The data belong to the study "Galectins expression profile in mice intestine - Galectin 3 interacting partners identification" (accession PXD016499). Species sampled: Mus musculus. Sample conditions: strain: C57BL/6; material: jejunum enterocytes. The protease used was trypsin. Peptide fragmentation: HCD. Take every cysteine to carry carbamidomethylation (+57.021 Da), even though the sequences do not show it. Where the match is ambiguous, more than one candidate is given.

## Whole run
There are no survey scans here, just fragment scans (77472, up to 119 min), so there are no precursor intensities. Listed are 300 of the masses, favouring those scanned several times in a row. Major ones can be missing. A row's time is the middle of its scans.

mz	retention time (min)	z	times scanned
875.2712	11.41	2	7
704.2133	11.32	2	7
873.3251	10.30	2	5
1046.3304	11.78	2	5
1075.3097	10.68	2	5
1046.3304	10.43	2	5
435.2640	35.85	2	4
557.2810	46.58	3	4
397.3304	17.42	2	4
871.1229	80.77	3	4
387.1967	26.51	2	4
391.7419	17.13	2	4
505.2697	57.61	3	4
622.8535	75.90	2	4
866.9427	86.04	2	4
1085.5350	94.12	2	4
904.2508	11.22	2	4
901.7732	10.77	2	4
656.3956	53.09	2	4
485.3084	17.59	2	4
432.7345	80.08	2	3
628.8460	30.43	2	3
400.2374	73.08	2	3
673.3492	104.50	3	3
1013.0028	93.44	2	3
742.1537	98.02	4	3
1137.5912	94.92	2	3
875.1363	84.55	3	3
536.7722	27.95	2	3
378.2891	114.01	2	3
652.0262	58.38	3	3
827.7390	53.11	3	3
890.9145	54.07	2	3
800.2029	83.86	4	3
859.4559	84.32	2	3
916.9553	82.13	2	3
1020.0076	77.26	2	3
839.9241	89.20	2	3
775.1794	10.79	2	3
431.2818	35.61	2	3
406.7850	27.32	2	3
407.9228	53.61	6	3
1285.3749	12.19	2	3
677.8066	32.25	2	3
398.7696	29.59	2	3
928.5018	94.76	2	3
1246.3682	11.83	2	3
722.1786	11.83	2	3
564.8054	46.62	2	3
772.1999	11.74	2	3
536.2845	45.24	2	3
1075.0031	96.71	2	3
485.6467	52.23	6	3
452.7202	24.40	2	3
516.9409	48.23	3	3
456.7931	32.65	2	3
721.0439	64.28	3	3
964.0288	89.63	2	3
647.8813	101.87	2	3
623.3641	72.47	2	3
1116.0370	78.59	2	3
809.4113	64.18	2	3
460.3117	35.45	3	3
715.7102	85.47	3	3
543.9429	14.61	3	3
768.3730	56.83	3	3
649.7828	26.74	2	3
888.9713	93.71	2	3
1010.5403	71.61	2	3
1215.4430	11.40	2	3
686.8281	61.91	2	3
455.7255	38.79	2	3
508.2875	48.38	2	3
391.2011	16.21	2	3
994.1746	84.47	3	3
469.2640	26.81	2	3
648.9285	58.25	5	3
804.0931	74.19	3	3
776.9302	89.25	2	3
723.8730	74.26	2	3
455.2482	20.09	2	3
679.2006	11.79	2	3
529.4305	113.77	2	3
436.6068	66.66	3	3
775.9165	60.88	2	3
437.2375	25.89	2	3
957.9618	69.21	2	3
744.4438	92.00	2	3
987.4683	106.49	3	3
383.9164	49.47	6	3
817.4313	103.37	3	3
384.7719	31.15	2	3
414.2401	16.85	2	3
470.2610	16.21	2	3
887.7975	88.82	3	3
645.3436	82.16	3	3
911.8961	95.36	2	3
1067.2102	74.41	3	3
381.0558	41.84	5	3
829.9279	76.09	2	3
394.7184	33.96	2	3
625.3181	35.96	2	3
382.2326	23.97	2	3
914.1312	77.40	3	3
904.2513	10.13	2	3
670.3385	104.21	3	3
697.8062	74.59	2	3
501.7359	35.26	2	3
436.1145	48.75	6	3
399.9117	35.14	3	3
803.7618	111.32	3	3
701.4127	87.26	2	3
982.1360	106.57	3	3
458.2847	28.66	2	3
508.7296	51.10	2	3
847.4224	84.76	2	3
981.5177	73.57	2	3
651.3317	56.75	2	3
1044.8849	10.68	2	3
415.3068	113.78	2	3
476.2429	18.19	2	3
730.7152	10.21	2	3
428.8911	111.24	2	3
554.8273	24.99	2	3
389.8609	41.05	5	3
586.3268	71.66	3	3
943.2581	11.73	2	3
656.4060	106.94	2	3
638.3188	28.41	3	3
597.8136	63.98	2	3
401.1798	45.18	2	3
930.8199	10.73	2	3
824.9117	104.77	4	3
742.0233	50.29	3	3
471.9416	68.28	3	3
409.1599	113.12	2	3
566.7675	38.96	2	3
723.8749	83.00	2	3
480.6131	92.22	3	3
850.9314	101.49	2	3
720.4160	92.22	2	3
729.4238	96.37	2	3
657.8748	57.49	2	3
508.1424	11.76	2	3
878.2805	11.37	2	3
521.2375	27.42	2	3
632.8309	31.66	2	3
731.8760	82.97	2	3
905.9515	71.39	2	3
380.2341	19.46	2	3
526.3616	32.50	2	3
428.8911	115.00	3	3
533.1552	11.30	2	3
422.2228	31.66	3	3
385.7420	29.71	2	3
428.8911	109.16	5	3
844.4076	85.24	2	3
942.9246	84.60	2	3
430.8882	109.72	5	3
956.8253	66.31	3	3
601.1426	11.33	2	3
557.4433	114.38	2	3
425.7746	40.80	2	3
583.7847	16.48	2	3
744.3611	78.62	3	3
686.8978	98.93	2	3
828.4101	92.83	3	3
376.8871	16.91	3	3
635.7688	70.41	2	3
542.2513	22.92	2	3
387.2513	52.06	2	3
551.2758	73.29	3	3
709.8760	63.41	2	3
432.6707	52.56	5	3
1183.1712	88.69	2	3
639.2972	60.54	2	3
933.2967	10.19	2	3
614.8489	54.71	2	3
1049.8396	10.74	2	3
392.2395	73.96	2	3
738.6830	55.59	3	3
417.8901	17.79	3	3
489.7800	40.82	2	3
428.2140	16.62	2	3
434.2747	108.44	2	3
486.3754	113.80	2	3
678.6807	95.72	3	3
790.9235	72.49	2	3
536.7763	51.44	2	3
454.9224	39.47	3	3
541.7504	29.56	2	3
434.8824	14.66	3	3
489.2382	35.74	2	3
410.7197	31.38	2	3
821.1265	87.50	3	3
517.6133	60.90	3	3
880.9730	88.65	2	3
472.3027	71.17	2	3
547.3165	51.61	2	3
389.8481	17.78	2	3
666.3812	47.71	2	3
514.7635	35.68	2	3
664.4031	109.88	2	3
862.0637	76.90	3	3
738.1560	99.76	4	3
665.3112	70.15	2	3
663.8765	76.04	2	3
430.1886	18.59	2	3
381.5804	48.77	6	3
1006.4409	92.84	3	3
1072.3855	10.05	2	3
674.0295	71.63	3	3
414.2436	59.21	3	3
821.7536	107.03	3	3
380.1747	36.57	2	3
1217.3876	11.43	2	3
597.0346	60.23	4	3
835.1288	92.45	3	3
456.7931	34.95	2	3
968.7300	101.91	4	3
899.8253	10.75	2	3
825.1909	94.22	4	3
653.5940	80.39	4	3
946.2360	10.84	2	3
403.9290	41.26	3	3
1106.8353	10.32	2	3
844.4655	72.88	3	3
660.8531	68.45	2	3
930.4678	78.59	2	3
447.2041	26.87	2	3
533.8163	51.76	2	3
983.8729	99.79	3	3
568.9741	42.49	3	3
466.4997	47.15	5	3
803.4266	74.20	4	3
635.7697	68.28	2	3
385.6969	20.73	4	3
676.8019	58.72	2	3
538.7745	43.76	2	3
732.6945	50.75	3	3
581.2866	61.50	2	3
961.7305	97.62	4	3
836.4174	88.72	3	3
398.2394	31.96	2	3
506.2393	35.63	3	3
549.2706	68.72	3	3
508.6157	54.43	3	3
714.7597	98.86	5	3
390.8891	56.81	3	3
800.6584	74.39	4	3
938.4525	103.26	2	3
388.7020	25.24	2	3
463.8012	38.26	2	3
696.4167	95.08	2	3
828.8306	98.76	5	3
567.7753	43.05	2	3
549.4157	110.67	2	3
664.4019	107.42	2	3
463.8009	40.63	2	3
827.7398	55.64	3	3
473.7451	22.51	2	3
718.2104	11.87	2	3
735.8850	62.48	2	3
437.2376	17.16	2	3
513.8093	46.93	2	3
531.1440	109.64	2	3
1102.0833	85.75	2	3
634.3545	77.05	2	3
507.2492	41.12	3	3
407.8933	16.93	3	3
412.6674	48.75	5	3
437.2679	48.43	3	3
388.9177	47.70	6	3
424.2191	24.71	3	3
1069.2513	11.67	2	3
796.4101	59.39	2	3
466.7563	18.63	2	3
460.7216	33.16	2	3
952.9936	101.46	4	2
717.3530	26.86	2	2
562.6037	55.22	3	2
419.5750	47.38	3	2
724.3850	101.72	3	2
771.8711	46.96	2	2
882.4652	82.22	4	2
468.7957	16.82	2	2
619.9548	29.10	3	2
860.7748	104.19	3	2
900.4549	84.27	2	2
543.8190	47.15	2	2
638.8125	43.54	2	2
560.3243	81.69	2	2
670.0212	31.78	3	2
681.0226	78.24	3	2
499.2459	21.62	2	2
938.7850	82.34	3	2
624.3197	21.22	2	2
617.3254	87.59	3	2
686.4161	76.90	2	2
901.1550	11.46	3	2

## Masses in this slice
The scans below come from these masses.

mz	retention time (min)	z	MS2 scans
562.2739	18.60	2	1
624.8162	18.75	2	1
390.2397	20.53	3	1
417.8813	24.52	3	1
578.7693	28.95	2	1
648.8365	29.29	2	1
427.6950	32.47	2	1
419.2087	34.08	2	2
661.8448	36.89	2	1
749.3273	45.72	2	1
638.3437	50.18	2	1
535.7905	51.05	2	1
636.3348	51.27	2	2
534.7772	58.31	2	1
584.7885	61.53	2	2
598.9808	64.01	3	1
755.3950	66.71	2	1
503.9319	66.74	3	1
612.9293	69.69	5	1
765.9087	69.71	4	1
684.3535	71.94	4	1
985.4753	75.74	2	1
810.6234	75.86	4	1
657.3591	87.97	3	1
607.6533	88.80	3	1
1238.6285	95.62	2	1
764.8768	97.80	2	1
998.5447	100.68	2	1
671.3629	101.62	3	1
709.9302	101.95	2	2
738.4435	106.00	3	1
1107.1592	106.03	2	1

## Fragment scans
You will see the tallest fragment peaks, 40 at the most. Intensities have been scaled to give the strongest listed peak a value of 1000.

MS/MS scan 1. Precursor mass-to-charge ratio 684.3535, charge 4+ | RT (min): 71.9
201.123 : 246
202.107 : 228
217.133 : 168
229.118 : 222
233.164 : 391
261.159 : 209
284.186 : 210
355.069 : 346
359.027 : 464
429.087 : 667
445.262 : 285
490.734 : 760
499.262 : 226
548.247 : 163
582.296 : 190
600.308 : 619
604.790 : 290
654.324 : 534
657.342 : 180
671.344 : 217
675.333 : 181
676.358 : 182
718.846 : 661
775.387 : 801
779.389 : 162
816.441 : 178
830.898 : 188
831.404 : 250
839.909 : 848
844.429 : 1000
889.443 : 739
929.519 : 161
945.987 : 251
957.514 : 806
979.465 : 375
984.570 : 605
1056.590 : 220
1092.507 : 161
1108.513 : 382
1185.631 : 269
Leading candidate: RDVQTPFLVELEVLDGHEPDGGRR, 99%
Explained peaks:
| m/z | ion |
|---|---|
| 445.262 | y_4 |
| 657.342 | y_6 |
| 490.734 | y_9++ |
| 548.247 | y_10++ |
| 604.790 | y_11++ |
| 654.324 | y_12++ |
| 718.846 | y_13++ |
| 775.387 | y_14++ |
| 839.909 | y_15++ |
| 889.443 | y_16++ |
| 945.987 | y_17++ |
| 499.262 | b_4 |
| 600.308 | b_5 |
| 844.429 | b_7 |
| 957.514 | b_8 |
| 1056.590 | b_9 |
| 1185.631 | b_10 |
| 830.898 | y_15-H2O++ |
| 582.296 | b_5-H2O |
| 929.519 | a_8 |
| 201.123 | VE-CO internal |
| 229.118 | VE internal |
| 233.164 | FL-CO internal |
| 261.159 | FL internal |
| 831.404 | y_15-H2O++ M+1 |

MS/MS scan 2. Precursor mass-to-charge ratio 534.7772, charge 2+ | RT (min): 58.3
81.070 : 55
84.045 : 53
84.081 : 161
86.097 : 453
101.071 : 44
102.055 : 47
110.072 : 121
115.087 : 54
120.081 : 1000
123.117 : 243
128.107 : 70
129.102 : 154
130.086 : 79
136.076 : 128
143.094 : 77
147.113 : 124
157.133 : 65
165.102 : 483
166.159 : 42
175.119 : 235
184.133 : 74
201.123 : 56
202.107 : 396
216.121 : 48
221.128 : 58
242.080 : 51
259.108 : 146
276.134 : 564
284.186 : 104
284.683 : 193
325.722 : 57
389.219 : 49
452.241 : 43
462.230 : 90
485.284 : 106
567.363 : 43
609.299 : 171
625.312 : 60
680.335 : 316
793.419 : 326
Leading candidate: FQIAFSAER, 99%
Explained peaks:
| m/z | ion |
|---|---|
| 175.119 | y_1 |
| 462.230 | y_4 |
| 609.299 | y_5 |
| 680.335 | y_6 |
| 793.419 | y_7 |
| 276.134 | b_2 |
| 389.219 | b_3 |
| 452.241 | y_8-H2O++ |
| 259.108 | b_2-NH3 |
| 84.045 | E-H2O immonium |
| 86.097 | L/I immonium |
| 101.071 | Q immonium |
| 102.055 | E immonium |
| 120.081 | F immonium |

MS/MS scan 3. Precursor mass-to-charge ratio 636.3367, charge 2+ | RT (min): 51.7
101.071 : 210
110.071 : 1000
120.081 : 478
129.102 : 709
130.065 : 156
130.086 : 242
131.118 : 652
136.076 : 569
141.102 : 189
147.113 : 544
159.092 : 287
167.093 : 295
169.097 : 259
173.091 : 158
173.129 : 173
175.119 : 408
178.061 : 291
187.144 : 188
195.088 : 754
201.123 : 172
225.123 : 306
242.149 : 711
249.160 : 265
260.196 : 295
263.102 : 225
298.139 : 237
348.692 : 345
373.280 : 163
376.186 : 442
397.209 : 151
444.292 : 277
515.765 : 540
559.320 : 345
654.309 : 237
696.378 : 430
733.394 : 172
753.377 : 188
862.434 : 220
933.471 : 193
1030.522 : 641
Leading candidate: LQPAEVDAAVMK, 99%
Explained peaks:
| m/z | ion |
|---|---|
| 147.113 | y_1 |
| 733.394 | y_7 |
| 862.434 | y_8 |
| 933.471 | y_9 |
| 1030.522 | y_10 |
| 515.765 | y_10++ |
| 242.149 | b_2 |
| 753.377 | b_7 |
| 129.102 | y_1-H2O |
| 130.086 | y_1-NH3 |
| 225.123 | b_2-NH3 |
| 298.139 | PAE internal |
| 397.209 | PAEV internal |
| 101.071 | Q immonium |

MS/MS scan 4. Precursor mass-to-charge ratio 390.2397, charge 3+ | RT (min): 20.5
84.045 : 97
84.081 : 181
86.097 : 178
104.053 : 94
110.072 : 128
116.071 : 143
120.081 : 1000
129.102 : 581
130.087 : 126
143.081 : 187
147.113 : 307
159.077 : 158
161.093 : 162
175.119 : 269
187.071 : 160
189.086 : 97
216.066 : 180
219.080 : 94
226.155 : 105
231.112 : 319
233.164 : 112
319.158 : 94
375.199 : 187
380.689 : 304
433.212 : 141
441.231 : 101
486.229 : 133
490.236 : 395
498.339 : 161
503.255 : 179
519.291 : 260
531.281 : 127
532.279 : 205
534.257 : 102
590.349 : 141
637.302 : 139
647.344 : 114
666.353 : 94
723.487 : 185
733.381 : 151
Leading candidate: TSEKPKPLIR, 90%
Explained peaks:
| m/z | ion |
|---|---|
| 175.119 | y_1 |
| 498.339 | y_4 |
| 723.487 | y_6 |
| 189.086 | b_2 |
| 161.093 | a_2 |
| 84.045 | E-H2O immonium |
| 84.081 | K-NH3 immonium |
| 86.097 | L/I immonium |

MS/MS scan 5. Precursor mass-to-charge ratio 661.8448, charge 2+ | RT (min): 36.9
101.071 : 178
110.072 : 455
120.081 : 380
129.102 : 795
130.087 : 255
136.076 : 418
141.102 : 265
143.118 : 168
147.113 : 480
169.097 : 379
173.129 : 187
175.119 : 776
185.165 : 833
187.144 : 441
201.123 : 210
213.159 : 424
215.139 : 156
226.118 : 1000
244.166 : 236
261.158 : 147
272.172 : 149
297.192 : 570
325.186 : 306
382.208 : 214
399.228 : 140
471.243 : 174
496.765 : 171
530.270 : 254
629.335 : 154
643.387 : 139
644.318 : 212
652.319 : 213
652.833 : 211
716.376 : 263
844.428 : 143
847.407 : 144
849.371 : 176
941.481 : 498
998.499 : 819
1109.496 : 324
Leading candidate: (+26)-AAGVGPGASVGSNPR, 85%
Explained peaks:
| m/z | ion |
|---|---|
| 175.119 | y_1 |
| 272.172 | y_2 |
| 530.270 | y_5 |
| 629.335 | y_6 |
| 716.376 | y_7 |
| 844.428 | y_9 |
| 941.481 | y_10 |
| 471.243 | y_10++ |
| 998.499 | y_11 |
| 169.097 | b_2 |
| 226.118 | b_3 |
| 325.186 | b_4 |
| 382.208 | b_5 |
| 141.102 | a_2 |
| 297.192 | a_4 |
| 652.833 | precursor-H2O++ |

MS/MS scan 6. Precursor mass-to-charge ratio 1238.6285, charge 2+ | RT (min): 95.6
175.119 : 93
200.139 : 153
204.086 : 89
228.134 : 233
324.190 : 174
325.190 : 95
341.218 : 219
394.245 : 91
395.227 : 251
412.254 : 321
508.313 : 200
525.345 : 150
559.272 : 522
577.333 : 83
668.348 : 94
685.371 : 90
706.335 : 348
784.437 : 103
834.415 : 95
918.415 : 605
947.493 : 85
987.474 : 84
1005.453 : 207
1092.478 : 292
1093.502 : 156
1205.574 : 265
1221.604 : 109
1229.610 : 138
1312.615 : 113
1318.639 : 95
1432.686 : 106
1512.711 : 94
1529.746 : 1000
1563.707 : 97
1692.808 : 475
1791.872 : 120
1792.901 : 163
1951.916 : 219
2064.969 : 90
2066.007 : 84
Leading candidate: QVLALCVYPNLLSSPDFPEDAK, 99%
Explained peaks:
| m/z | ion |
|---|---|
| 559.272 | y_5 |
| 706.335 | y_6 |
| 918.415 | y_8 |
| 1005.453 | y_9 |
| 1092.478 | y_10 |
| 1205.574 | y_11 |
| 1318.639 | y_12 |
| 1432.686 | y_13 |
| 1529.746 | y_14 |
| 1692.808 | y_15 |
| 1791.872 | y_16 |
| 1951.916 | y_17 |
| 2064.969 | y_18 |
| 228.134 | b_2 |
| 341.218 | b_3 |
| 412.254 | b_4 |
| 525.345 | b_5 |
| 685.371 | b_6 |
| 784.437 | b_7 |
| 947.493 | b_8 |
| 1512.711 | y_14-NH3 |
| 324.190 | b_3-NH3 |
| 394.245 | b_4-H2O |
| 395.227 | b_4-NH3 |
| 508.313 | b_5-NH3 |
| 668.348 | b_6-NH3 |
| 200.139 | a_2 |
| 1229.610 | precursor-H2O++ |

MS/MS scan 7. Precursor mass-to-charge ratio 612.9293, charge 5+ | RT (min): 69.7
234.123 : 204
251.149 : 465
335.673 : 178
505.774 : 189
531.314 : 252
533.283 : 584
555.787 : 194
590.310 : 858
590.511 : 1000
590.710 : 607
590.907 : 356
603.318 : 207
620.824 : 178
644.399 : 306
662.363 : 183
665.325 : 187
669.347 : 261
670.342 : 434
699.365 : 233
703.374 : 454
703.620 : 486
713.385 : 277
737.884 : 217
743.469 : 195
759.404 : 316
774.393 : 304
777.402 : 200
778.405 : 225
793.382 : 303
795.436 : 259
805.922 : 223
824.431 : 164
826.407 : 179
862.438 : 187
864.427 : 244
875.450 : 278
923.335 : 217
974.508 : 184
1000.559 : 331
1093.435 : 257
Leading candidate: IHNDVDRFLINLGQGKETLNLHFNPR, 90%
Explained peaks:
| m/z | ion |
|---|---|
| 533.283 | y_4 |
| 670.342 | y_5 |
| 335.673 | y_5++ |
| 505.774 | y_8++ |
| 620.824 | y_10++ |
| 713.385 | y_12++ |
| 777.402 | y_13++ |
| 805.922 | y_14++ |
| 590.310 | y_25^5 |
| 251.149 | b_2 |
| 555.787 | b_9++ |
| 669.347 | b_11++ |
| 603.318 | b_10-H2O++ |
| 590.511 | y_25^5 M+1 |
| 590.710 | y_25^5 M+2 |
| 590.907 | y_25^5 M+3 |

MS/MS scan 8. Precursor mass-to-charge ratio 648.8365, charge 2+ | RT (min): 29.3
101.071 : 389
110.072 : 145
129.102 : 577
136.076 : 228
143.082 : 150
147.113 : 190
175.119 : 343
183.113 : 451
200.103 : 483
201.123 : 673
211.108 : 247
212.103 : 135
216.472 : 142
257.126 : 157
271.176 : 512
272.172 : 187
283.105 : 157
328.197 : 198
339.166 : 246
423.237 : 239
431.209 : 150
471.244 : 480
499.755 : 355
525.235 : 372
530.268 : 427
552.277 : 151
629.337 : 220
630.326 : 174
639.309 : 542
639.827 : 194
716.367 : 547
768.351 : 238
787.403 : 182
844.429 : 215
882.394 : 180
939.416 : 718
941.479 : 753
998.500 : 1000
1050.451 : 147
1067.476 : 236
Compared with scan 5, the neutral mass is about 26.02 Da lighter. The peaks in common include scan 5's y_2, y_5, y_6, y_7, y_9, y_10, y_10++ and y_11. Shifted by that mass: scan 5's b_2 to 143.082, b_3 to 200.103.
Leading candidate: AAGVGPGASVGSNPR, 99%
Explained peaks:
| m/z | ion |
|---|---|
| 175.119 | y_1 |
| 272.172 | y_2 |
| 530.268 | y_5 |
| 629.337 | y_6 |
| 716.367 | y_7 |
| 787.403 | y_8 |
| 844.429 | y_9 |
| 941.479 | y_10 |
| 471.244 | y_10++ |
| 998.500 | y_11 |
| 499.755 | y_11++ |
| 143.082 | b_2 |
| 200.103 | b_3 |
| 639.827 | precursor-H2O++ |
| 212.103 | NP internal |
Probably mixed in: EVQGNESETFR, 2+, precursor 648.30. Ions: y_3 423.237, y_4 552.277, y_5 639.309, y_6 768.351, y_7 882.394, y_8 939.416, y_9 1067.476

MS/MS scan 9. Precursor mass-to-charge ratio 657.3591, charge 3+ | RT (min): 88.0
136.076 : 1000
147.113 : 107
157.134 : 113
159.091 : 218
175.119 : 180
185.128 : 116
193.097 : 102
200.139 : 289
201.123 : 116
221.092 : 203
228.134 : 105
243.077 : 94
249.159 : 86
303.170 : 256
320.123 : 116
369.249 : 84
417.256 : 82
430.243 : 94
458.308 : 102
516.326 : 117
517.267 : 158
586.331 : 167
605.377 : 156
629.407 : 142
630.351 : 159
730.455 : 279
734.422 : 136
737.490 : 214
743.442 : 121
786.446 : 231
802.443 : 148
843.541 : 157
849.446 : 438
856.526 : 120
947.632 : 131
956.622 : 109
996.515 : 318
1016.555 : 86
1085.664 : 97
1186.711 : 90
Leading candidate: YGSSLEFTELLTLVNRK, 99%
Explained peaks:
| m/z | ion |
|---|---|
| 147.113 | y_1 |
| 417.256 | y_3 |
| 516.326 | y_4 |
| 629.407 | y_5 |
| 730.455 | y_6 |
| 843.541 | y_7 |
| 956.622 | y_8 |
| 1085.664 | y_9 |
| 1186.711 | y_10 |
| 221.092 | b_2 |
| 193.097 | a_2 |
| 136.076 | Y immonium |
Probably mixed in: AILCLLLGGVER, 2+, precursor 657.38. Ions: y_1 175.119, b_2 185.128, y_6 630.351, y_7 743.442, y_8 856.526, y_9 1016.555

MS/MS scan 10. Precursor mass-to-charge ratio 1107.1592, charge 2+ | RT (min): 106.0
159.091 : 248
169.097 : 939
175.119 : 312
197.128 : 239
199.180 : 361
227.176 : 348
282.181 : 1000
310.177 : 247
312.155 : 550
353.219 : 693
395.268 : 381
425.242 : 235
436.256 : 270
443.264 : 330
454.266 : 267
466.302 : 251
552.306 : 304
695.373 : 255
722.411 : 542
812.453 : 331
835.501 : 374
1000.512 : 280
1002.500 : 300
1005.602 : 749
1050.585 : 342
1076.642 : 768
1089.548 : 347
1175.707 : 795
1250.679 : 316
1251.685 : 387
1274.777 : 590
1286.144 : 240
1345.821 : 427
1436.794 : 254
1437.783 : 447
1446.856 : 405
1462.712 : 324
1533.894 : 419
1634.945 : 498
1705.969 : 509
Leading candidate: IIPAIATSTAVVAGLLGLELYK, 99%
Explained peaks:
| m/z | ion |
|---|---|
| 310.177 | y_2 |
| 552.306 | y_4 |
| 722.411 | y_6 |
| 835.501 | y_7 |
| 1005.602 | y_9 |
| 1076.642 | y_10 |
| 1175.707 | y_11 |
| 1274.777 | y_12 |
| 1345.821 | y_13 |
| 1446.856 | y_14 |
| 1533.894 | y_15 |
| 1634.945 | y_16 |
| 1705.969 | y_17 |
| 227.176 | b_2 |
| 395.268 | b_4 |
| 199.180 | a_2 |
| 169.097 | PA internal |
| 282.181 | IPA internal |
| 353.219 | PAIA internal |
| 454.266 | PAIAT internal |

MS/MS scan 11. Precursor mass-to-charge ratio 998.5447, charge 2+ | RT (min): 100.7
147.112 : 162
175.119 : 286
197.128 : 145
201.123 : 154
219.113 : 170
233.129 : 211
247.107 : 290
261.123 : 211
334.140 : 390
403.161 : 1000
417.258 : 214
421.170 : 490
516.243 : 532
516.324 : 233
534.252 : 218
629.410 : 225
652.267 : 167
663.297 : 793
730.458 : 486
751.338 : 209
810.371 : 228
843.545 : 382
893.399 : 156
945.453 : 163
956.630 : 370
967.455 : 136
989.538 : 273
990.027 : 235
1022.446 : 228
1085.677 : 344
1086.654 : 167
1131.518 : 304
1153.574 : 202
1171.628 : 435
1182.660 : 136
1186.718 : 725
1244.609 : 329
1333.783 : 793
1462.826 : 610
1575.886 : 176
Against scan 9, this peptide measures about 26.02 Da heavier. The peaks in common include scan 9's y_3, y_4, y_5, y_6, y_7, y_8, y_9 and y_10. Moved by the same mass: that scan's b_2 to 247.107.
Leading candidate: (+26)-YGSSLEFTELLTLVNRK, 90%
Explained peaks:
| m/z | ion |
|---|---|
| 147.112 | y_1 |
| 417.258 | y_3 |
| 516.324 | y_4 |
| 629.410 | y_5 |
| 730.458 | y_6 |
| 843.545 | y_7 |
| 956.630 | y_8 |
| 1085.677 | y_9 |
| 1186.718 | y_10 |
| 1333.783 | y_11 |
| 1462.826 | y_12 |
| 1575.886 | y_13 |
| 247.107 | b_2 |
| 334.140 | b_3 |
| 421.170 | b_4 |
| 534.252 | b_5 |
| 663.297 | b_6 |
| 810.371 | b_7 |
| 403.161 | b_4-H2O |
| 516.243 | b_5-H2O |
| 893.399 | b_8-H2O |
| 1022.446 | b_9-H2O |
| 219.113 | a_2 |
| 989.538 | precursor-H2O++ |
| 990.027 | precursor-NH3++ |
| 201.123 | SL internal |

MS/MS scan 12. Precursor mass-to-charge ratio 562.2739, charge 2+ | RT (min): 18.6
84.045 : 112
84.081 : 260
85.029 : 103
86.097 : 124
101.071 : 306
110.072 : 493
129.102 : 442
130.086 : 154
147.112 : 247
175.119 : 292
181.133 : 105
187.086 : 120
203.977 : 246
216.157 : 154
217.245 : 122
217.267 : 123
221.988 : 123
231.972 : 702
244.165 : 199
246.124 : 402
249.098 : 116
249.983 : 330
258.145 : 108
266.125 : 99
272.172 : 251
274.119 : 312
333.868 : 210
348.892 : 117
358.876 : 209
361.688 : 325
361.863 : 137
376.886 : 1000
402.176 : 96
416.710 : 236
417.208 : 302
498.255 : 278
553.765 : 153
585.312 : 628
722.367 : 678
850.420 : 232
Leading candidate: SWQHGQQPR, 99%
Explained peaks:
| m/z | ion |
|---|---|
| 175.119 | y_1 |
| 272.172 | y_2 |
| 585.312 | y_5 |
| 722.367 | y_6 |
| 361.688 | y_6++ |
| 850.420 | y_7 |
| 274.119 | b_2 |
| 402.176 | b_3 |
| 417.208 | y_7-NH3++ |
| 246.124 | a_2 |
| 553.765 | precursor-NH3++ |
| 84.045 | Q-NH3 immonium |
| 101.071 | Q immonium |
| 110.072 | H immonium |

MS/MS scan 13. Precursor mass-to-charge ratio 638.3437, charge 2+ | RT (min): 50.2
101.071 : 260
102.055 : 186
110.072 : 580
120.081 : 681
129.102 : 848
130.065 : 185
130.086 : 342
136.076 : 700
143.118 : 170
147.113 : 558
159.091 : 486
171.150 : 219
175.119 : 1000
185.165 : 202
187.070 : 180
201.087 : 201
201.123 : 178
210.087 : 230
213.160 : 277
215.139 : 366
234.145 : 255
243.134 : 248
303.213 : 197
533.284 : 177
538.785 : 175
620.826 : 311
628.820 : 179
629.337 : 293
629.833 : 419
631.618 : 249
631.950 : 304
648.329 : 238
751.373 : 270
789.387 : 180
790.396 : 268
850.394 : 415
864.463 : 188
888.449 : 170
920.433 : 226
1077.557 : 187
Leading candidate: (ac)-RNVIEAVYNR, 40%
Explained peaks:
| m/z | ion |
|---|---|
| 175.119 | y_1 |
| 751.373 | y_6 |
| 864.463 | y_7 |
| 1077.557 | y_9 |
| 533.284 | y_4-H2O |
| 629.337 | precursor-H2O++ |
| 629.833 | precursor-NH3++ |
| 102.055 | E immonium |
| 136.076 | Y immonium |

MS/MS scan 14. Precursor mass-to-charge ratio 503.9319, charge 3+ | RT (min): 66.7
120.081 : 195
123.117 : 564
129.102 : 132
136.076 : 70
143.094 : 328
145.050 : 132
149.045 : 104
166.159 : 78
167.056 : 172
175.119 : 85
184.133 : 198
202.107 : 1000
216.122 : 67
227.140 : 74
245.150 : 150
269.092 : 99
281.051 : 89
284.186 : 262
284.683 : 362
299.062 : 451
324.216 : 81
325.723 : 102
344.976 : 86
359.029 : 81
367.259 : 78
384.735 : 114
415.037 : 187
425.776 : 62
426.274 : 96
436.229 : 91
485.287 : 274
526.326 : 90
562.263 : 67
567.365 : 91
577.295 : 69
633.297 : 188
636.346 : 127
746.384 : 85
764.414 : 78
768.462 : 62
Leading candidate: RFEEALQSIFNR, 90%
Explained peaks:
| m/z | ion |
|---|---|
| 175.119 | y_1 |
| 436.229 | y_3 |
| 636.346 | y_5 |
| 764.414 | y_6 |
| 562.263 | b_4 |
| 633.297 | b_5 |
| 746.384 | b_6 |
| 120.081 | F immonium |

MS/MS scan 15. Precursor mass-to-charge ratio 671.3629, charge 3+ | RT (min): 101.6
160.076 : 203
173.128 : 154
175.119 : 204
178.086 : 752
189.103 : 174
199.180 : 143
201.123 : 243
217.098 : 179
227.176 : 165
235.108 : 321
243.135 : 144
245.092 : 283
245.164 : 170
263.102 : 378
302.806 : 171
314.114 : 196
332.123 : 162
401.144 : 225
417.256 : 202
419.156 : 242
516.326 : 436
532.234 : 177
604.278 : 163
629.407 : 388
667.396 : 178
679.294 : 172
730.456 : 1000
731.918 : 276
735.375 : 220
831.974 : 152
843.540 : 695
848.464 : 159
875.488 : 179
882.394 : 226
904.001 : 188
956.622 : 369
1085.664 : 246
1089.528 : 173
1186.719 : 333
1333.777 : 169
Against scan 9, this peptide measures about 42.01 Da heavier. Shared peaks include that scan's y_3, y_4, y_5, y_6, y_7, y_8, y_9 and y_10. Shifted by that mass: scan 9's b_2 to 263.102.
Leading candidate: (ac)-YGSSLEFTELLTLVNRK, 85%
Explained peaks:
| m/z | ion |
|---|---|
| 417.256 | y_3 |
| 516.326 | y_4 |
| 629.407 | y_5 |
| 730.456 | y_6 |
| 843.540 | y_7 |
| 956.622 | y_8 |
| 1085.664 | y_9 |
| 1186.719 | y_10 |
| 1333.777 | y_11 |
| 667.396 | y_11++ |
| 731.918 | y_12++ |
| 831.974 | y_14++ |
| 875.488 | y_15++ |
| 904.001 | y_16++ |
| 263.102 | b_2 |
| 679.294 | b_6 |
| 245.092 | b_2-H2O |
| 332.123 | b_3-H2O |
| 419.156 | b_4-H2O |
| 532.234 | b_5-H2O |
| 178.086 | a_1 |
| 235.108 | a_2 |
| 173.128 | SL-CO internal |
| 199.180 | LL-CO internal |
| 201.123 | SL internal |
| 227.176 | LL internal |
| 243.135 | LE internal |

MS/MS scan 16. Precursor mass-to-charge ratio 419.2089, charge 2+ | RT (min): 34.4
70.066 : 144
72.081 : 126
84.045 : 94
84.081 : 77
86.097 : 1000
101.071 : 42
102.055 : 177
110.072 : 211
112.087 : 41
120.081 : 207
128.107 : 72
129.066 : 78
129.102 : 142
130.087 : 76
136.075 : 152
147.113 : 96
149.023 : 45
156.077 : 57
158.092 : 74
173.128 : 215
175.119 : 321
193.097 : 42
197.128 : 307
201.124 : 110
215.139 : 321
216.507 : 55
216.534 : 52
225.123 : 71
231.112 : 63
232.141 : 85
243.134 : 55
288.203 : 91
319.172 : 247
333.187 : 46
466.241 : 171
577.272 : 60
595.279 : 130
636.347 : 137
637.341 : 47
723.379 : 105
Leading candidate: EIEFSGR, 99%
Explained peaks:
| m/z | ion |
|---|---|
| 175.119 | y_1 |
| 232.141 | y_2 |
| 319.172 | y_3 |
| 466.241 | y_4 |
| 595.279 | y_5 |
| 243.134 | b_2 |
| 158.092 | y_1-NH3 |
| 577.272 | y_5-H2O |
| 225.123 | b_2-H2O |
| 102.055 | a_1 |
| 215.139 | a_2 |
| 84.045 | E-H2O immonium |
| 86.097 | L/I immonium |
| 112.087 | R-NH3 immonium |
| 120.081 | F immonium |

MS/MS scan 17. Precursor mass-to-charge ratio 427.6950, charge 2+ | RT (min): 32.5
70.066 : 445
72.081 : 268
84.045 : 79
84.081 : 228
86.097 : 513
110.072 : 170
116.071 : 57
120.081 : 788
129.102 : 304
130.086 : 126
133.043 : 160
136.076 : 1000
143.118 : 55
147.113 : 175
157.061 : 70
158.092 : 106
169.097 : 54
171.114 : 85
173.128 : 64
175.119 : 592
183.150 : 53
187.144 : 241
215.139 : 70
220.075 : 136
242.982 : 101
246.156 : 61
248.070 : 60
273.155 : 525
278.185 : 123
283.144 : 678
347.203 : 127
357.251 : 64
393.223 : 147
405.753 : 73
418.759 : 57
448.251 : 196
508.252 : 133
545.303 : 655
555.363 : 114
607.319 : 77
Leading candidate: CSVDFAR, 99%
Explained peaks:
| m/z | ion |
|---|---|
| 175.119 | y_1 |
| 246.156 | y_2 |
| 393.223 | y_3 |
| 508.252 | y_4 |
| 607.319 | y_5 |
| 248.070 | b_2 |
| 158.092 | y_1-NH3 |
| 133.043 | a_1 |
| 220.075 | a_2 |
| 72.081 | V immonium |
| 120.081 | F immonium |

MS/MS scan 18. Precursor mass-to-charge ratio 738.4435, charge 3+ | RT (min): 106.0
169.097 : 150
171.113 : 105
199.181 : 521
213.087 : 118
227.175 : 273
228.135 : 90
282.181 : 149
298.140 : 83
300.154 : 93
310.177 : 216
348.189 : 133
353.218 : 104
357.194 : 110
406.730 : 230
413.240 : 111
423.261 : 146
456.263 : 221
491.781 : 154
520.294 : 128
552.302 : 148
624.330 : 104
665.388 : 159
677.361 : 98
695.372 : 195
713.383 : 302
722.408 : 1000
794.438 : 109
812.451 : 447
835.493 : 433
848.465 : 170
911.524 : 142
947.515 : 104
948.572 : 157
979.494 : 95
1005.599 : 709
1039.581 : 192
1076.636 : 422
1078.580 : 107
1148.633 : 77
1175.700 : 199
The same neutral mass as scan 10, at another charge and at about the same time. The peaks in common include that scan's b_2, y_2, y_4, y_6, y_7, y_9, y_10 and y_11.
Leading candidate: IIPAIATSTAVVAGLLGLELYK, 99%
Explained peaks:
| m/z | ion |
|---|---|
| 310.177 | y_2 |
| 423.261 | y_3 |
| 552.302 | y_4 |
| 665.388 | y_5 |
| 722.408 | y_6 |
| 835.493 | y_7 |
| 948.572 | y_8 |
| 1005.599 | y_9 |
| 1076.636 | y_10 |
| 1175.700 | y_11 |
| 227.175 | b_2 |
| 199.181 | a_2 |
| 169.097 | PA internal |
| 171.113 | AV internal |
| 228.135 | VAG internal |
| 282.181 | IPA internal |
| 300.154 | GLE internal |
| 353.218 | PAIA internal |
| 413.240 | LGLE internal |

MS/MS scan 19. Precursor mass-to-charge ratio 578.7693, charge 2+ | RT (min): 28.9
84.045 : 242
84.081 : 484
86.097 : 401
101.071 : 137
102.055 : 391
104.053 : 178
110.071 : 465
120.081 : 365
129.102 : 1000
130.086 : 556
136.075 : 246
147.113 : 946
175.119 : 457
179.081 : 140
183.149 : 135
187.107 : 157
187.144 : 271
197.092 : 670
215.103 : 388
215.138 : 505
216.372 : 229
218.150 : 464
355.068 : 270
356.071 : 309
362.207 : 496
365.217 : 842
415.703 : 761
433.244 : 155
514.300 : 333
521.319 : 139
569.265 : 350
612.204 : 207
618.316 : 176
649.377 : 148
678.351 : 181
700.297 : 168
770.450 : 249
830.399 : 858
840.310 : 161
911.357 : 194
Leading candidate: (pyro)-QETHTMEAVK, 90%
Explained peaks:
| m/z | ion |
|---|---|
| 147.113 | y_1 |
| 678.351 | y_6 |
| 840.310 | b_7 |
| 911.357 | b_8 |
| 129.102 | y_1-H2O |
| 130.086 | y_1-NH3 |
| 84.045 | a_1 |
| 84.081 | K-NH3 immonium |
| 101.071 | Q immonium |
| 102.055 | E immonium |
| 104.053 | M immonium |
| 110.071 | H immonium |

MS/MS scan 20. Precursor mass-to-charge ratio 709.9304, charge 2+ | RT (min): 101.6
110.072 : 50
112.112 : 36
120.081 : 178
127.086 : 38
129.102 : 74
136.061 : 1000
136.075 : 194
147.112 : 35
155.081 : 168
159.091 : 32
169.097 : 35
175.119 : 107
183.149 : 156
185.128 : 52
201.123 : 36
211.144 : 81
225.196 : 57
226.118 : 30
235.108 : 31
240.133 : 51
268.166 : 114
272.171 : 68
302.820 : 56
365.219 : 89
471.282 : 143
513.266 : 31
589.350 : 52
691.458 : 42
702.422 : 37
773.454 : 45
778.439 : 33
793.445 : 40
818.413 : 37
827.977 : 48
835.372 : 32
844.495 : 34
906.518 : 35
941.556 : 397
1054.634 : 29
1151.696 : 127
Leading candidate: (+26)-AGLPLPAALAFVPR, 85%
Explained peaks:
| m/z | ion |
|---|---|
| 175.119 | y_1 |
| 272.171 | y_2 |
| 589.350 | y_5 |
| 702.422 | y_6 |
| 773.454 | y_7 |
| 844.495 | y_8 |
| 941.556 | y_9 |
| 471.282 | y_9++ |
| 1054.634 | y_10 |
| 1151.696 | y_11 |
| 155.081 | b_2 |
| 268.166 | b_3 |
| 365.219 | b_4 |
| 127.086 | a_2 |
| 169.097 | PA internal |
| 183.149 | LP-CO internal |
| 185.128 | AL internal |
| 211.144 | LP internal |
| 240.133 | PAA internal |
| 120.081 | F immonium |

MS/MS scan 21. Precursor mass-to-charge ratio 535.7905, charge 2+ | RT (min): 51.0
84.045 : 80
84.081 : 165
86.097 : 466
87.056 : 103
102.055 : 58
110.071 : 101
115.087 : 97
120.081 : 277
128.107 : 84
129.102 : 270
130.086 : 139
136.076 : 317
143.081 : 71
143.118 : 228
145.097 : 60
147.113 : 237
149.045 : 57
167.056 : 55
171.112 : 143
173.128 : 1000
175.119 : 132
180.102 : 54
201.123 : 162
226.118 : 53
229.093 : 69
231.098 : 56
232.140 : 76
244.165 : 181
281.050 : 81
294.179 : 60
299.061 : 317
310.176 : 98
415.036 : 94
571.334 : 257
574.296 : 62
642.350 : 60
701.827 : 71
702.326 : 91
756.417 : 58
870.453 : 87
Leading candidate: SLNNAPLWR, 99%
Explained peaks:
| m/z | ion |
|---|---|
| 175.119 | y_1 |
| 571.334 | y_4 |
| 756.417 | y_6 |
| 870.453 | y_7 |
| 201.123 | b_2 |
| 173.128 | a_2 |
| 86.097 | L/I immonium |
| 87.056 | N immonium |

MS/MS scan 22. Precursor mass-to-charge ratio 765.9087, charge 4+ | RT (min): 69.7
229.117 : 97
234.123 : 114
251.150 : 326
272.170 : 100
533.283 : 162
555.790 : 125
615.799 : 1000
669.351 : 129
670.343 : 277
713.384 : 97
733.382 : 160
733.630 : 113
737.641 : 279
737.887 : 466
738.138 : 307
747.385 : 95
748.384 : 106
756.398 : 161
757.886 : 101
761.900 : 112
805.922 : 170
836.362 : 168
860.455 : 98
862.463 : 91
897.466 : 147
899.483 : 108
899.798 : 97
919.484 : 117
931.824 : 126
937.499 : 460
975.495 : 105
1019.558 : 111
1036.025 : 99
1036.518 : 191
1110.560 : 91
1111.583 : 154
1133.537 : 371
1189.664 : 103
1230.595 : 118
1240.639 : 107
The same neutral mass as scan 7, in a different charge state and at about the same time. Shared peaks include scan 7's b_2, b_9++, b_11++, y_4, y_5, y_12++ and y_14++.
Leading candidate: IHNDVDRFLINLGQGKETLNLHFNPR, 99%
Explained peaks:
| m/z | ion |
|---|---|
| 272.170 | y_2 |
| 533.283 | y_4 |
| 670.343 | y_5 |
| 897.466 | y_7 |
| 1111.583 | y_9 |
| 1240.639 | y_10 |
| 713.384 | y_12++ |
| 805.922 | y_14++ |
| 862.463 | y_15++ |
| 919.484 | y_16++ |
| 899.483 | y_23+++ |
| 937.499 | y_24+++ |
| 737.641 | y_25++++ |
| 251.150 | b_2 |
| 1110.560 | b_9 |
| 555.790 | b_9++ |
| 669.351 | b_11++ |
| 975.495 | b_17++ |
| 737.887 | y_25++++ M+1 |
| 738.138 | y_25++++ M+2 |

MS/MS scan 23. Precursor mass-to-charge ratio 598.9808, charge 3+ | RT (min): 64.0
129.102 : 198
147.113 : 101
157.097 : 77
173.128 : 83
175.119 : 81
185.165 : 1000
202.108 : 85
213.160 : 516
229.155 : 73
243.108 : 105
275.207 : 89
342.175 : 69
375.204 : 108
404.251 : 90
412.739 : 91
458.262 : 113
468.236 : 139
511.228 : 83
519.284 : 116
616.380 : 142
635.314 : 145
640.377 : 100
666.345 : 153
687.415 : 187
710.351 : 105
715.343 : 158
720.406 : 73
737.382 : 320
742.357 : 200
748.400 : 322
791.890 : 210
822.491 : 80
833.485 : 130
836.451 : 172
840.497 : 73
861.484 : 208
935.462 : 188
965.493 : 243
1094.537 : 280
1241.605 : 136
Leading candidate: VLVGANFEEVAFDEKK, 99%
Explained peaks:
| m/z | ion |
|---|---|
| 147.113 | y_1 |
| 275.207 | y_2 |
| 404.251 | y_3 |
| 666.345 | y_5 |
| 737.382 | y_6 |
| 836.451 | y_7 |
| 965.493 | y_8 |
| 1094.537 | y_9 |
| 1241.605 | y_10 |
| 742.357 | y_13++ |
| 791.890 | y_14++ |
| 213.160 | b_2 |
| 129.102 | y_1-H2O |
| 185.165 | a_2 |
| 157.097 | VG internal |
| 243.108 | GAN internal |
| 342.175 | VGAN internal |

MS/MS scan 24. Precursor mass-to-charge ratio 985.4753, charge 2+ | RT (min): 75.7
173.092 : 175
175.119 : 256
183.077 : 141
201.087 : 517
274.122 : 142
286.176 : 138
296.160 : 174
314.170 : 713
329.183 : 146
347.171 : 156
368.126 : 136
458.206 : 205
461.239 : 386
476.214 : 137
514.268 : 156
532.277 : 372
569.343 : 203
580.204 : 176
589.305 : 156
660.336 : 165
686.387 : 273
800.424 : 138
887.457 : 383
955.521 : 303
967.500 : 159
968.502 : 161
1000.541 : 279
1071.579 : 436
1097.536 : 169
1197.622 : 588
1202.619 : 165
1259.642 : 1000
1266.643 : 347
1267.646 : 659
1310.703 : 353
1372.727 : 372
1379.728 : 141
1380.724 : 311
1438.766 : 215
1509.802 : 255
Leading candidate: YGM(ox)TEIGMALSNPLTEAR, 99%
Explained peaks:
| m/z | ion |
|---|---|
| 175.119 | y_1 |
| 686.387 | y_6 |
| 800.424 | y_7 |
| 887.457 | y_8 |
| 1000.541 | y_9 |
| 1071.579 | y_10 |
| 1202.619 | y_11 |
| 1259.642 | y_12 |
| 1372.727 | y_13 |
| 368.126 | b_3 |
| 580.204 | b_5-H2O |
Probably mixed in: ICTTLIGLEEHLNALDR, 2+, precursor 984.51. Ions: b_2 274.122, b_4 476.214, b_5 589.305, y_8 967.500, y_11 1266.643, y_12 1379.728, b_12 1380.724

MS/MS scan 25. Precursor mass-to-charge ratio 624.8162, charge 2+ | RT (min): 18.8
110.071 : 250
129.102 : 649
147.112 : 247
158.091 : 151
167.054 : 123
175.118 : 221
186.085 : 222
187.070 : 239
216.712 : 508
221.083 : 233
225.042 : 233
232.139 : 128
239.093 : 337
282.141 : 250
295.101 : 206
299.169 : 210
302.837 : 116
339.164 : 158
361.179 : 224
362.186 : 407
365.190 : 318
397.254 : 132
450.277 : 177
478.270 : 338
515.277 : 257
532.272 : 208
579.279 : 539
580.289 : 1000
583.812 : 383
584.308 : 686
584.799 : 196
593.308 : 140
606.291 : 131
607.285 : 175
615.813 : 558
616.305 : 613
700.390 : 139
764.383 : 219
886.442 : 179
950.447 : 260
Leading candidate: QGLGEGKPTSM(ox)K, 90%
Explained peaks:
| m/z | ion |
|---|---|
| 147.112 | y_1 |
| 579.279 | y_5 |
| 764.383 | y_7 |
| 950.447 | y_9 |
| 532.272 | y_10++ |
| 186.085 | b_2 |
| 299.169 | b_3 |
| 129.102 | y_1-H2O |
| 515.277 | y_5-CH4SO |
| 700.390 | y_7-CH4SO |
| 282.141 | b_3-NH3 |
| 339.164 | b_4-NH3 |
| 158.091 | a_2 |

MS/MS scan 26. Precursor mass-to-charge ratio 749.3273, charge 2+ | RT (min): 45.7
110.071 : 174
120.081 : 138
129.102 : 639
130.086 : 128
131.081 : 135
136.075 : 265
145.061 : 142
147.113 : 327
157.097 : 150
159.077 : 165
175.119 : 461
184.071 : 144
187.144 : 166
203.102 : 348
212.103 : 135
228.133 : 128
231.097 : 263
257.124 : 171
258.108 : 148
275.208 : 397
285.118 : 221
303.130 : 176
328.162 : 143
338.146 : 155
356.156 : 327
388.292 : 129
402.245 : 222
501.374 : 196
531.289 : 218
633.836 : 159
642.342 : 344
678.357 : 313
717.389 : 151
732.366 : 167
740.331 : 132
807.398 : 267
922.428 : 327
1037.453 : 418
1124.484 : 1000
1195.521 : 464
Leading candidate: GSGTASDDEFENLR, 99%
Explained peaks:
| m/z | ion |
|---|---|
| 175.119 | y_1 |
| 402.245 | y_3 |
| 531.289 | y_4 |
| 678.357 | y_5 |
| 807.398 | y_6 |
| 922.428 | y_7 |
| 1037.453 | y_8 |
| 1124.484 | y_9 |
| 1195.521 | y_10 |
| 145.061 | b_2 |
| 303.130 | b_4 |
| 184.071 | b_3-H2O |
| 285.118 | b_4-H2O |
| 356.156 | b_5-H2O |
| 131.081 | GT-CO internal |
| 159.077 | GT internal |
| 228.133 | NL internal |
| 120.081 | F immonium |

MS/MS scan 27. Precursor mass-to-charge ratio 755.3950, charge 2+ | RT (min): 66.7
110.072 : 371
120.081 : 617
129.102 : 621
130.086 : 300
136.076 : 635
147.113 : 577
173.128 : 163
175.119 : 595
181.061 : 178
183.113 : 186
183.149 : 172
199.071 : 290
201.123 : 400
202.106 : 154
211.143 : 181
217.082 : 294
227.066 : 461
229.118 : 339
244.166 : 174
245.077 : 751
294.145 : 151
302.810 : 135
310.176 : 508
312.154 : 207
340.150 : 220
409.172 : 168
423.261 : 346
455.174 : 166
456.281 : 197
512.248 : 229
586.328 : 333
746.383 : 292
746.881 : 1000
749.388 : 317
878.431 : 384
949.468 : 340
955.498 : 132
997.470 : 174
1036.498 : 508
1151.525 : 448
Leading candidate: RFEEALQSIFNR, 60%
Explained peaks:
| m/z | ion |
|---|---|
| 175.119 | y_1 |
| 746.383 | b_6 |
| 746.881 | precursor-NH3++ |
| 120.081 | F immonium |

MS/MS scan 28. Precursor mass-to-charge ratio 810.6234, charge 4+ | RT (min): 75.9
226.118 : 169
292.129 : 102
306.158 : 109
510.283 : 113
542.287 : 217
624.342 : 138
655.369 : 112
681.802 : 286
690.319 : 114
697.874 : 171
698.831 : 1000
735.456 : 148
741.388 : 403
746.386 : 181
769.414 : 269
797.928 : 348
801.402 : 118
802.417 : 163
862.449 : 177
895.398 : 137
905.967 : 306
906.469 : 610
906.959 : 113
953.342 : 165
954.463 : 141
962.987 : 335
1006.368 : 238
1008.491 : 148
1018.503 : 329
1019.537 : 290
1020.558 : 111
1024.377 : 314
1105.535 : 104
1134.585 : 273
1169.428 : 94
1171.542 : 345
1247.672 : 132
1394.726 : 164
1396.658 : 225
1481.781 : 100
Leading candidate: ATGGGYESDDAYQNSELSFLDIHNIHVMR, 99%
Explained peaks:
| m/z | ion |
|---|---|
| 306.158 | y_2 |
| 542.287 | y_4 |
| 655.369 | y_5 |
| 769.414 | y_6 |
| 906.469 | y_7 |
| 1019.537 | y_8 |
| 510.283 | y_8++ |
| 1134.585 | y_9 |
| 1247.672 | y_10 |
| 624.342 | y_10++ |
| 1394.726 | y_11 |
| 697.874 | y_11++ |
| 1481.781 | y_12 |
| 741.388 | y_12++ |
| 797.928 | y_13++ |
| 862.449 | y_14++ |
| 905.967 | y_15++ |
| 962.987 | y_16++ |
| 801.402 | y_20+++ |
| 953.342 | b_10 |
| 1024.377 | b_11 |
| 954.463 | y_16-NH3++ |
| 1018.503 | y_17-NH3++ |
| 1006.368 | b_11-H2O |
| 1169.428 | b_12-H2O |
| 292.129 | YQ internal |

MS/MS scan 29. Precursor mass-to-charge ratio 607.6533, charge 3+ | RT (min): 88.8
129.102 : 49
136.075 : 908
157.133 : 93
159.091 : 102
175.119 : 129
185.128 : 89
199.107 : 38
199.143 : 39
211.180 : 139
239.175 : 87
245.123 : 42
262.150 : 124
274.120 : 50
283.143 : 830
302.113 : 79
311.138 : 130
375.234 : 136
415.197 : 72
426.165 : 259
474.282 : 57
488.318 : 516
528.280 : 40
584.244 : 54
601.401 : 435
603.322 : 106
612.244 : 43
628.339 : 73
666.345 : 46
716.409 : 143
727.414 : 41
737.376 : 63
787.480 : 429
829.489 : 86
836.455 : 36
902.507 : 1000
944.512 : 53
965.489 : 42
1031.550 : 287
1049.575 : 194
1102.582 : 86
Leading candidate: (+26)-VLVGANFEEVAFDEKK, 40%
Explained peaks:
| m/z | ion |
|---|---|
| 666.345 | y_5 |
| 737.376 | y_6 |
| 836.455 | y_7 |
| 965.489 | y_8 |
| 239.175 | b_2 |
| 727.414 | b_7 |
| 129.102 | y_1-H2O |
| 211.180 | a_2 |

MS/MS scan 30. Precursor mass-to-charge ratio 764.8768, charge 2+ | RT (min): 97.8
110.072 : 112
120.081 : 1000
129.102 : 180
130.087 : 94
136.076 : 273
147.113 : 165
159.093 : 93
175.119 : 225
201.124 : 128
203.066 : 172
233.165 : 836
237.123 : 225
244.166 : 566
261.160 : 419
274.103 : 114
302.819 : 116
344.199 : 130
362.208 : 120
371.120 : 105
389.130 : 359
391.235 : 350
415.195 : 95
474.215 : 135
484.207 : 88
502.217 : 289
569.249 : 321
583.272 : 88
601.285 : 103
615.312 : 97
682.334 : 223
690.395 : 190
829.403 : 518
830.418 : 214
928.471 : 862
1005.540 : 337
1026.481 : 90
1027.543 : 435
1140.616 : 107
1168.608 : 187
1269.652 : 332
Leading candidate: SDADLVVFLSCFR, 99%
Explained peaks:
| m/z | ion |
|---|---|
| 175.119 | y_1 |
| 569.249 | y_4 |
| 682.334 | y_5 |
| 829.403 | y_6 |
| 928.471 | y_7 |
| 1027.543 | y_8 |
| 1140.616 | y_9 |
| 203.066 | b_2 |
| 274.103 | b_3 |
| 389.130 | b_4 |
| 502.217 | b_5 |
| 601.285 | b_6 |
| 371.120 | b_4-H2O |
| 484.207 | b_5-H2O |
| 583.272 | b_6-H2O |
| 201.124 | LS internal |
| 120.081 | F immonium |
Probably mixed in: LFTYSDIWLFPK, 2+, precursor 765.41. Ions: y_1 147.113, y_2 244.166, b_2 261.160, b_3 362.208, y_3 391.235, y_5 690.395, y_8 1005.540, y_9 1168.608, y_10 1269.652

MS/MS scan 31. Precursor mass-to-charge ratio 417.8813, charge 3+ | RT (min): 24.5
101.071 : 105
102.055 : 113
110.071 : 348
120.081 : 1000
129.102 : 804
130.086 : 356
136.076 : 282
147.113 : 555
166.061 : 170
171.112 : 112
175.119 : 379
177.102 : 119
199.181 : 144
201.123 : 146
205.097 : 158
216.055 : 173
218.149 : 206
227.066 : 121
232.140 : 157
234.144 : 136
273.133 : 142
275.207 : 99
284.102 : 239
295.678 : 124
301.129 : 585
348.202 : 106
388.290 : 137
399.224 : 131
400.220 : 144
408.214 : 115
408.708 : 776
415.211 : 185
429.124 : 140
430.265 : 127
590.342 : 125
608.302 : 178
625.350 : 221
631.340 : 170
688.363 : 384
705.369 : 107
Leading candidate: YHPTQPLHMK, 90%
Explained peaks:
| m/z | ion |
|---|---|
| 147.113 | y_1 |
| 415.211 | y_3 |
| 625.350 | y_5 |
| 301.129 | b_2 |
| 129.102 | y_1-H2O |
| 130.086 | y_1-NH3 |
| 273.133 | a_2 |
| 348.202 | PLH internal |
| 101.071 | Q immonium |
| 110.071 | H immonium |
| 136.076 | Y immonium |

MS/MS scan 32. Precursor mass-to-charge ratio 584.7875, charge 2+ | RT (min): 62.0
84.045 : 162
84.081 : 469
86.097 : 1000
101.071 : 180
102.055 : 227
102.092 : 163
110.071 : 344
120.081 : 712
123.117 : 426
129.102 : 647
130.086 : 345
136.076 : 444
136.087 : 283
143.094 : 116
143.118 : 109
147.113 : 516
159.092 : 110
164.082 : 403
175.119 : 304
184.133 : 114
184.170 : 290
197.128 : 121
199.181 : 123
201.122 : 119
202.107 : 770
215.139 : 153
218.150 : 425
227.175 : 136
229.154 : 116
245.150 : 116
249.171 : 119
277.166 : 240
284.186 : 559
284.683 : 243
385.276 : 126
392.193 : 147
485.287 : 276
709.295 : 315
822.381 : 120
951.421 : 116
Leading candidate: (+26)-HLDMADLEAK, 85%
Explained peaks:
| m/z | ion |
|---|---|
| 147.113 | y_1 |
| 218.150 | y_2 |
| 164.082 | b_1 |
| 277.166 | b_2 |
| 392.193 | b_3 |
| 709.295 | b_6 |
| 822.381 | b_7 |
| 951.421 | b_8 |
| 129.102 | y_1-H2O |
| 130.086 | y_1-NH3 |
| 201.122 | y_2-NH3 |
| 136.087 | a_1 |
| 249.171 | a_2 |
| 84.045 | E-H2O immonium |
| 84.081 | K-NH3 immonium |
| 86.097 | L/I immonium |
| 102.055 | E immonium |
| 110.071 | H immonium |

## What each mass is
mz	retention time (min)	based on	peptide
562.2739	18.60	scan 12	SWQHGQQPR
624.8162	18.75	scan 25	QGLGEGKPTSM(ox)K
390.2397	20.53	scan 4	TSEKPKPLIR
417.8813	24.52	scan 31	YHPTQPLHMK
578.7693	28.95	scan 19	(pyro)-QETHTMEAVK
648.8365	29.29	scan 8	AAGVGPGASVGSNPR
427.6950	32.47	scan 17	CSVDFAR
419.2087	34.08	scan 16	EIEFSGR
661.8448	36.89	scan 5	(+26)-AAGVGPGASVGSNPR
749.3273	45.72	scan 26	GSGTASDDEFENLR
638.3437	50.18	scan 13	(ac)-RNVIEAVYNR (only a guess)
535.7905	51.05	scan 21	SLNNAPLWR
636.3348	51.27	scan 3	LQPAEVDAAVMK
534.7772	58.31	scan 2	FQIAFSAER
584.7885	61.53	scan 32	(+26)-HLDMADLEAK
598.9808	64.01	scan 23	VLVGANFEEVAFDEKK
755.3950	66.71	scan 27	RFEEALQSIFNR (uncertain)
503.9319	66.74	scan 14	RFEEALQSIFNR
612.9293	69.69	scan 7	IHNDVDRFLINLGQGKETLNLHFNPR
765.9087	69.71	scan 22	IHNDVDRFLINLGQGKETLNLHFNPR
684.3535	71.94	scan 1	RDVQTPFLVELEVLDGHEPDGGRR
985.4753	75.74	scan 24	YGM(ox)TEIGMALSNPLTEAR
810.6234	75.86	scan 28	ATGGGYESDDAYQNSELSFLDIHNIHVMR
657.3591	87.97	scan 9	YGSSLEFTELLTLVNRK
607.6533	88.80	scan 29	(+26)-VLVGANFEEVAFDEKK (only a guess)
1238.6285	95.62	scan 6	QVLALCVYPNLLSSPDFPEDAK
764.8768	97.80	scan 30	SDADLVVFLSCFR
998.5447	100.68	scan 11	(+26)-YGSSLEFTELLTLVNRK
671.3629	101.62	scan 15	(ac)-YGSSLEFTELLTLVNRK
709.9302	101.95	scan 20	(+26)-AGLPLPAALAFVPR
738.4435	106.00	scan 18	IIPAIATSTAVVAGLLGLELYK
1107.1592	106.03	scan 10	IIPAIATSTAVVAGLLGLELYK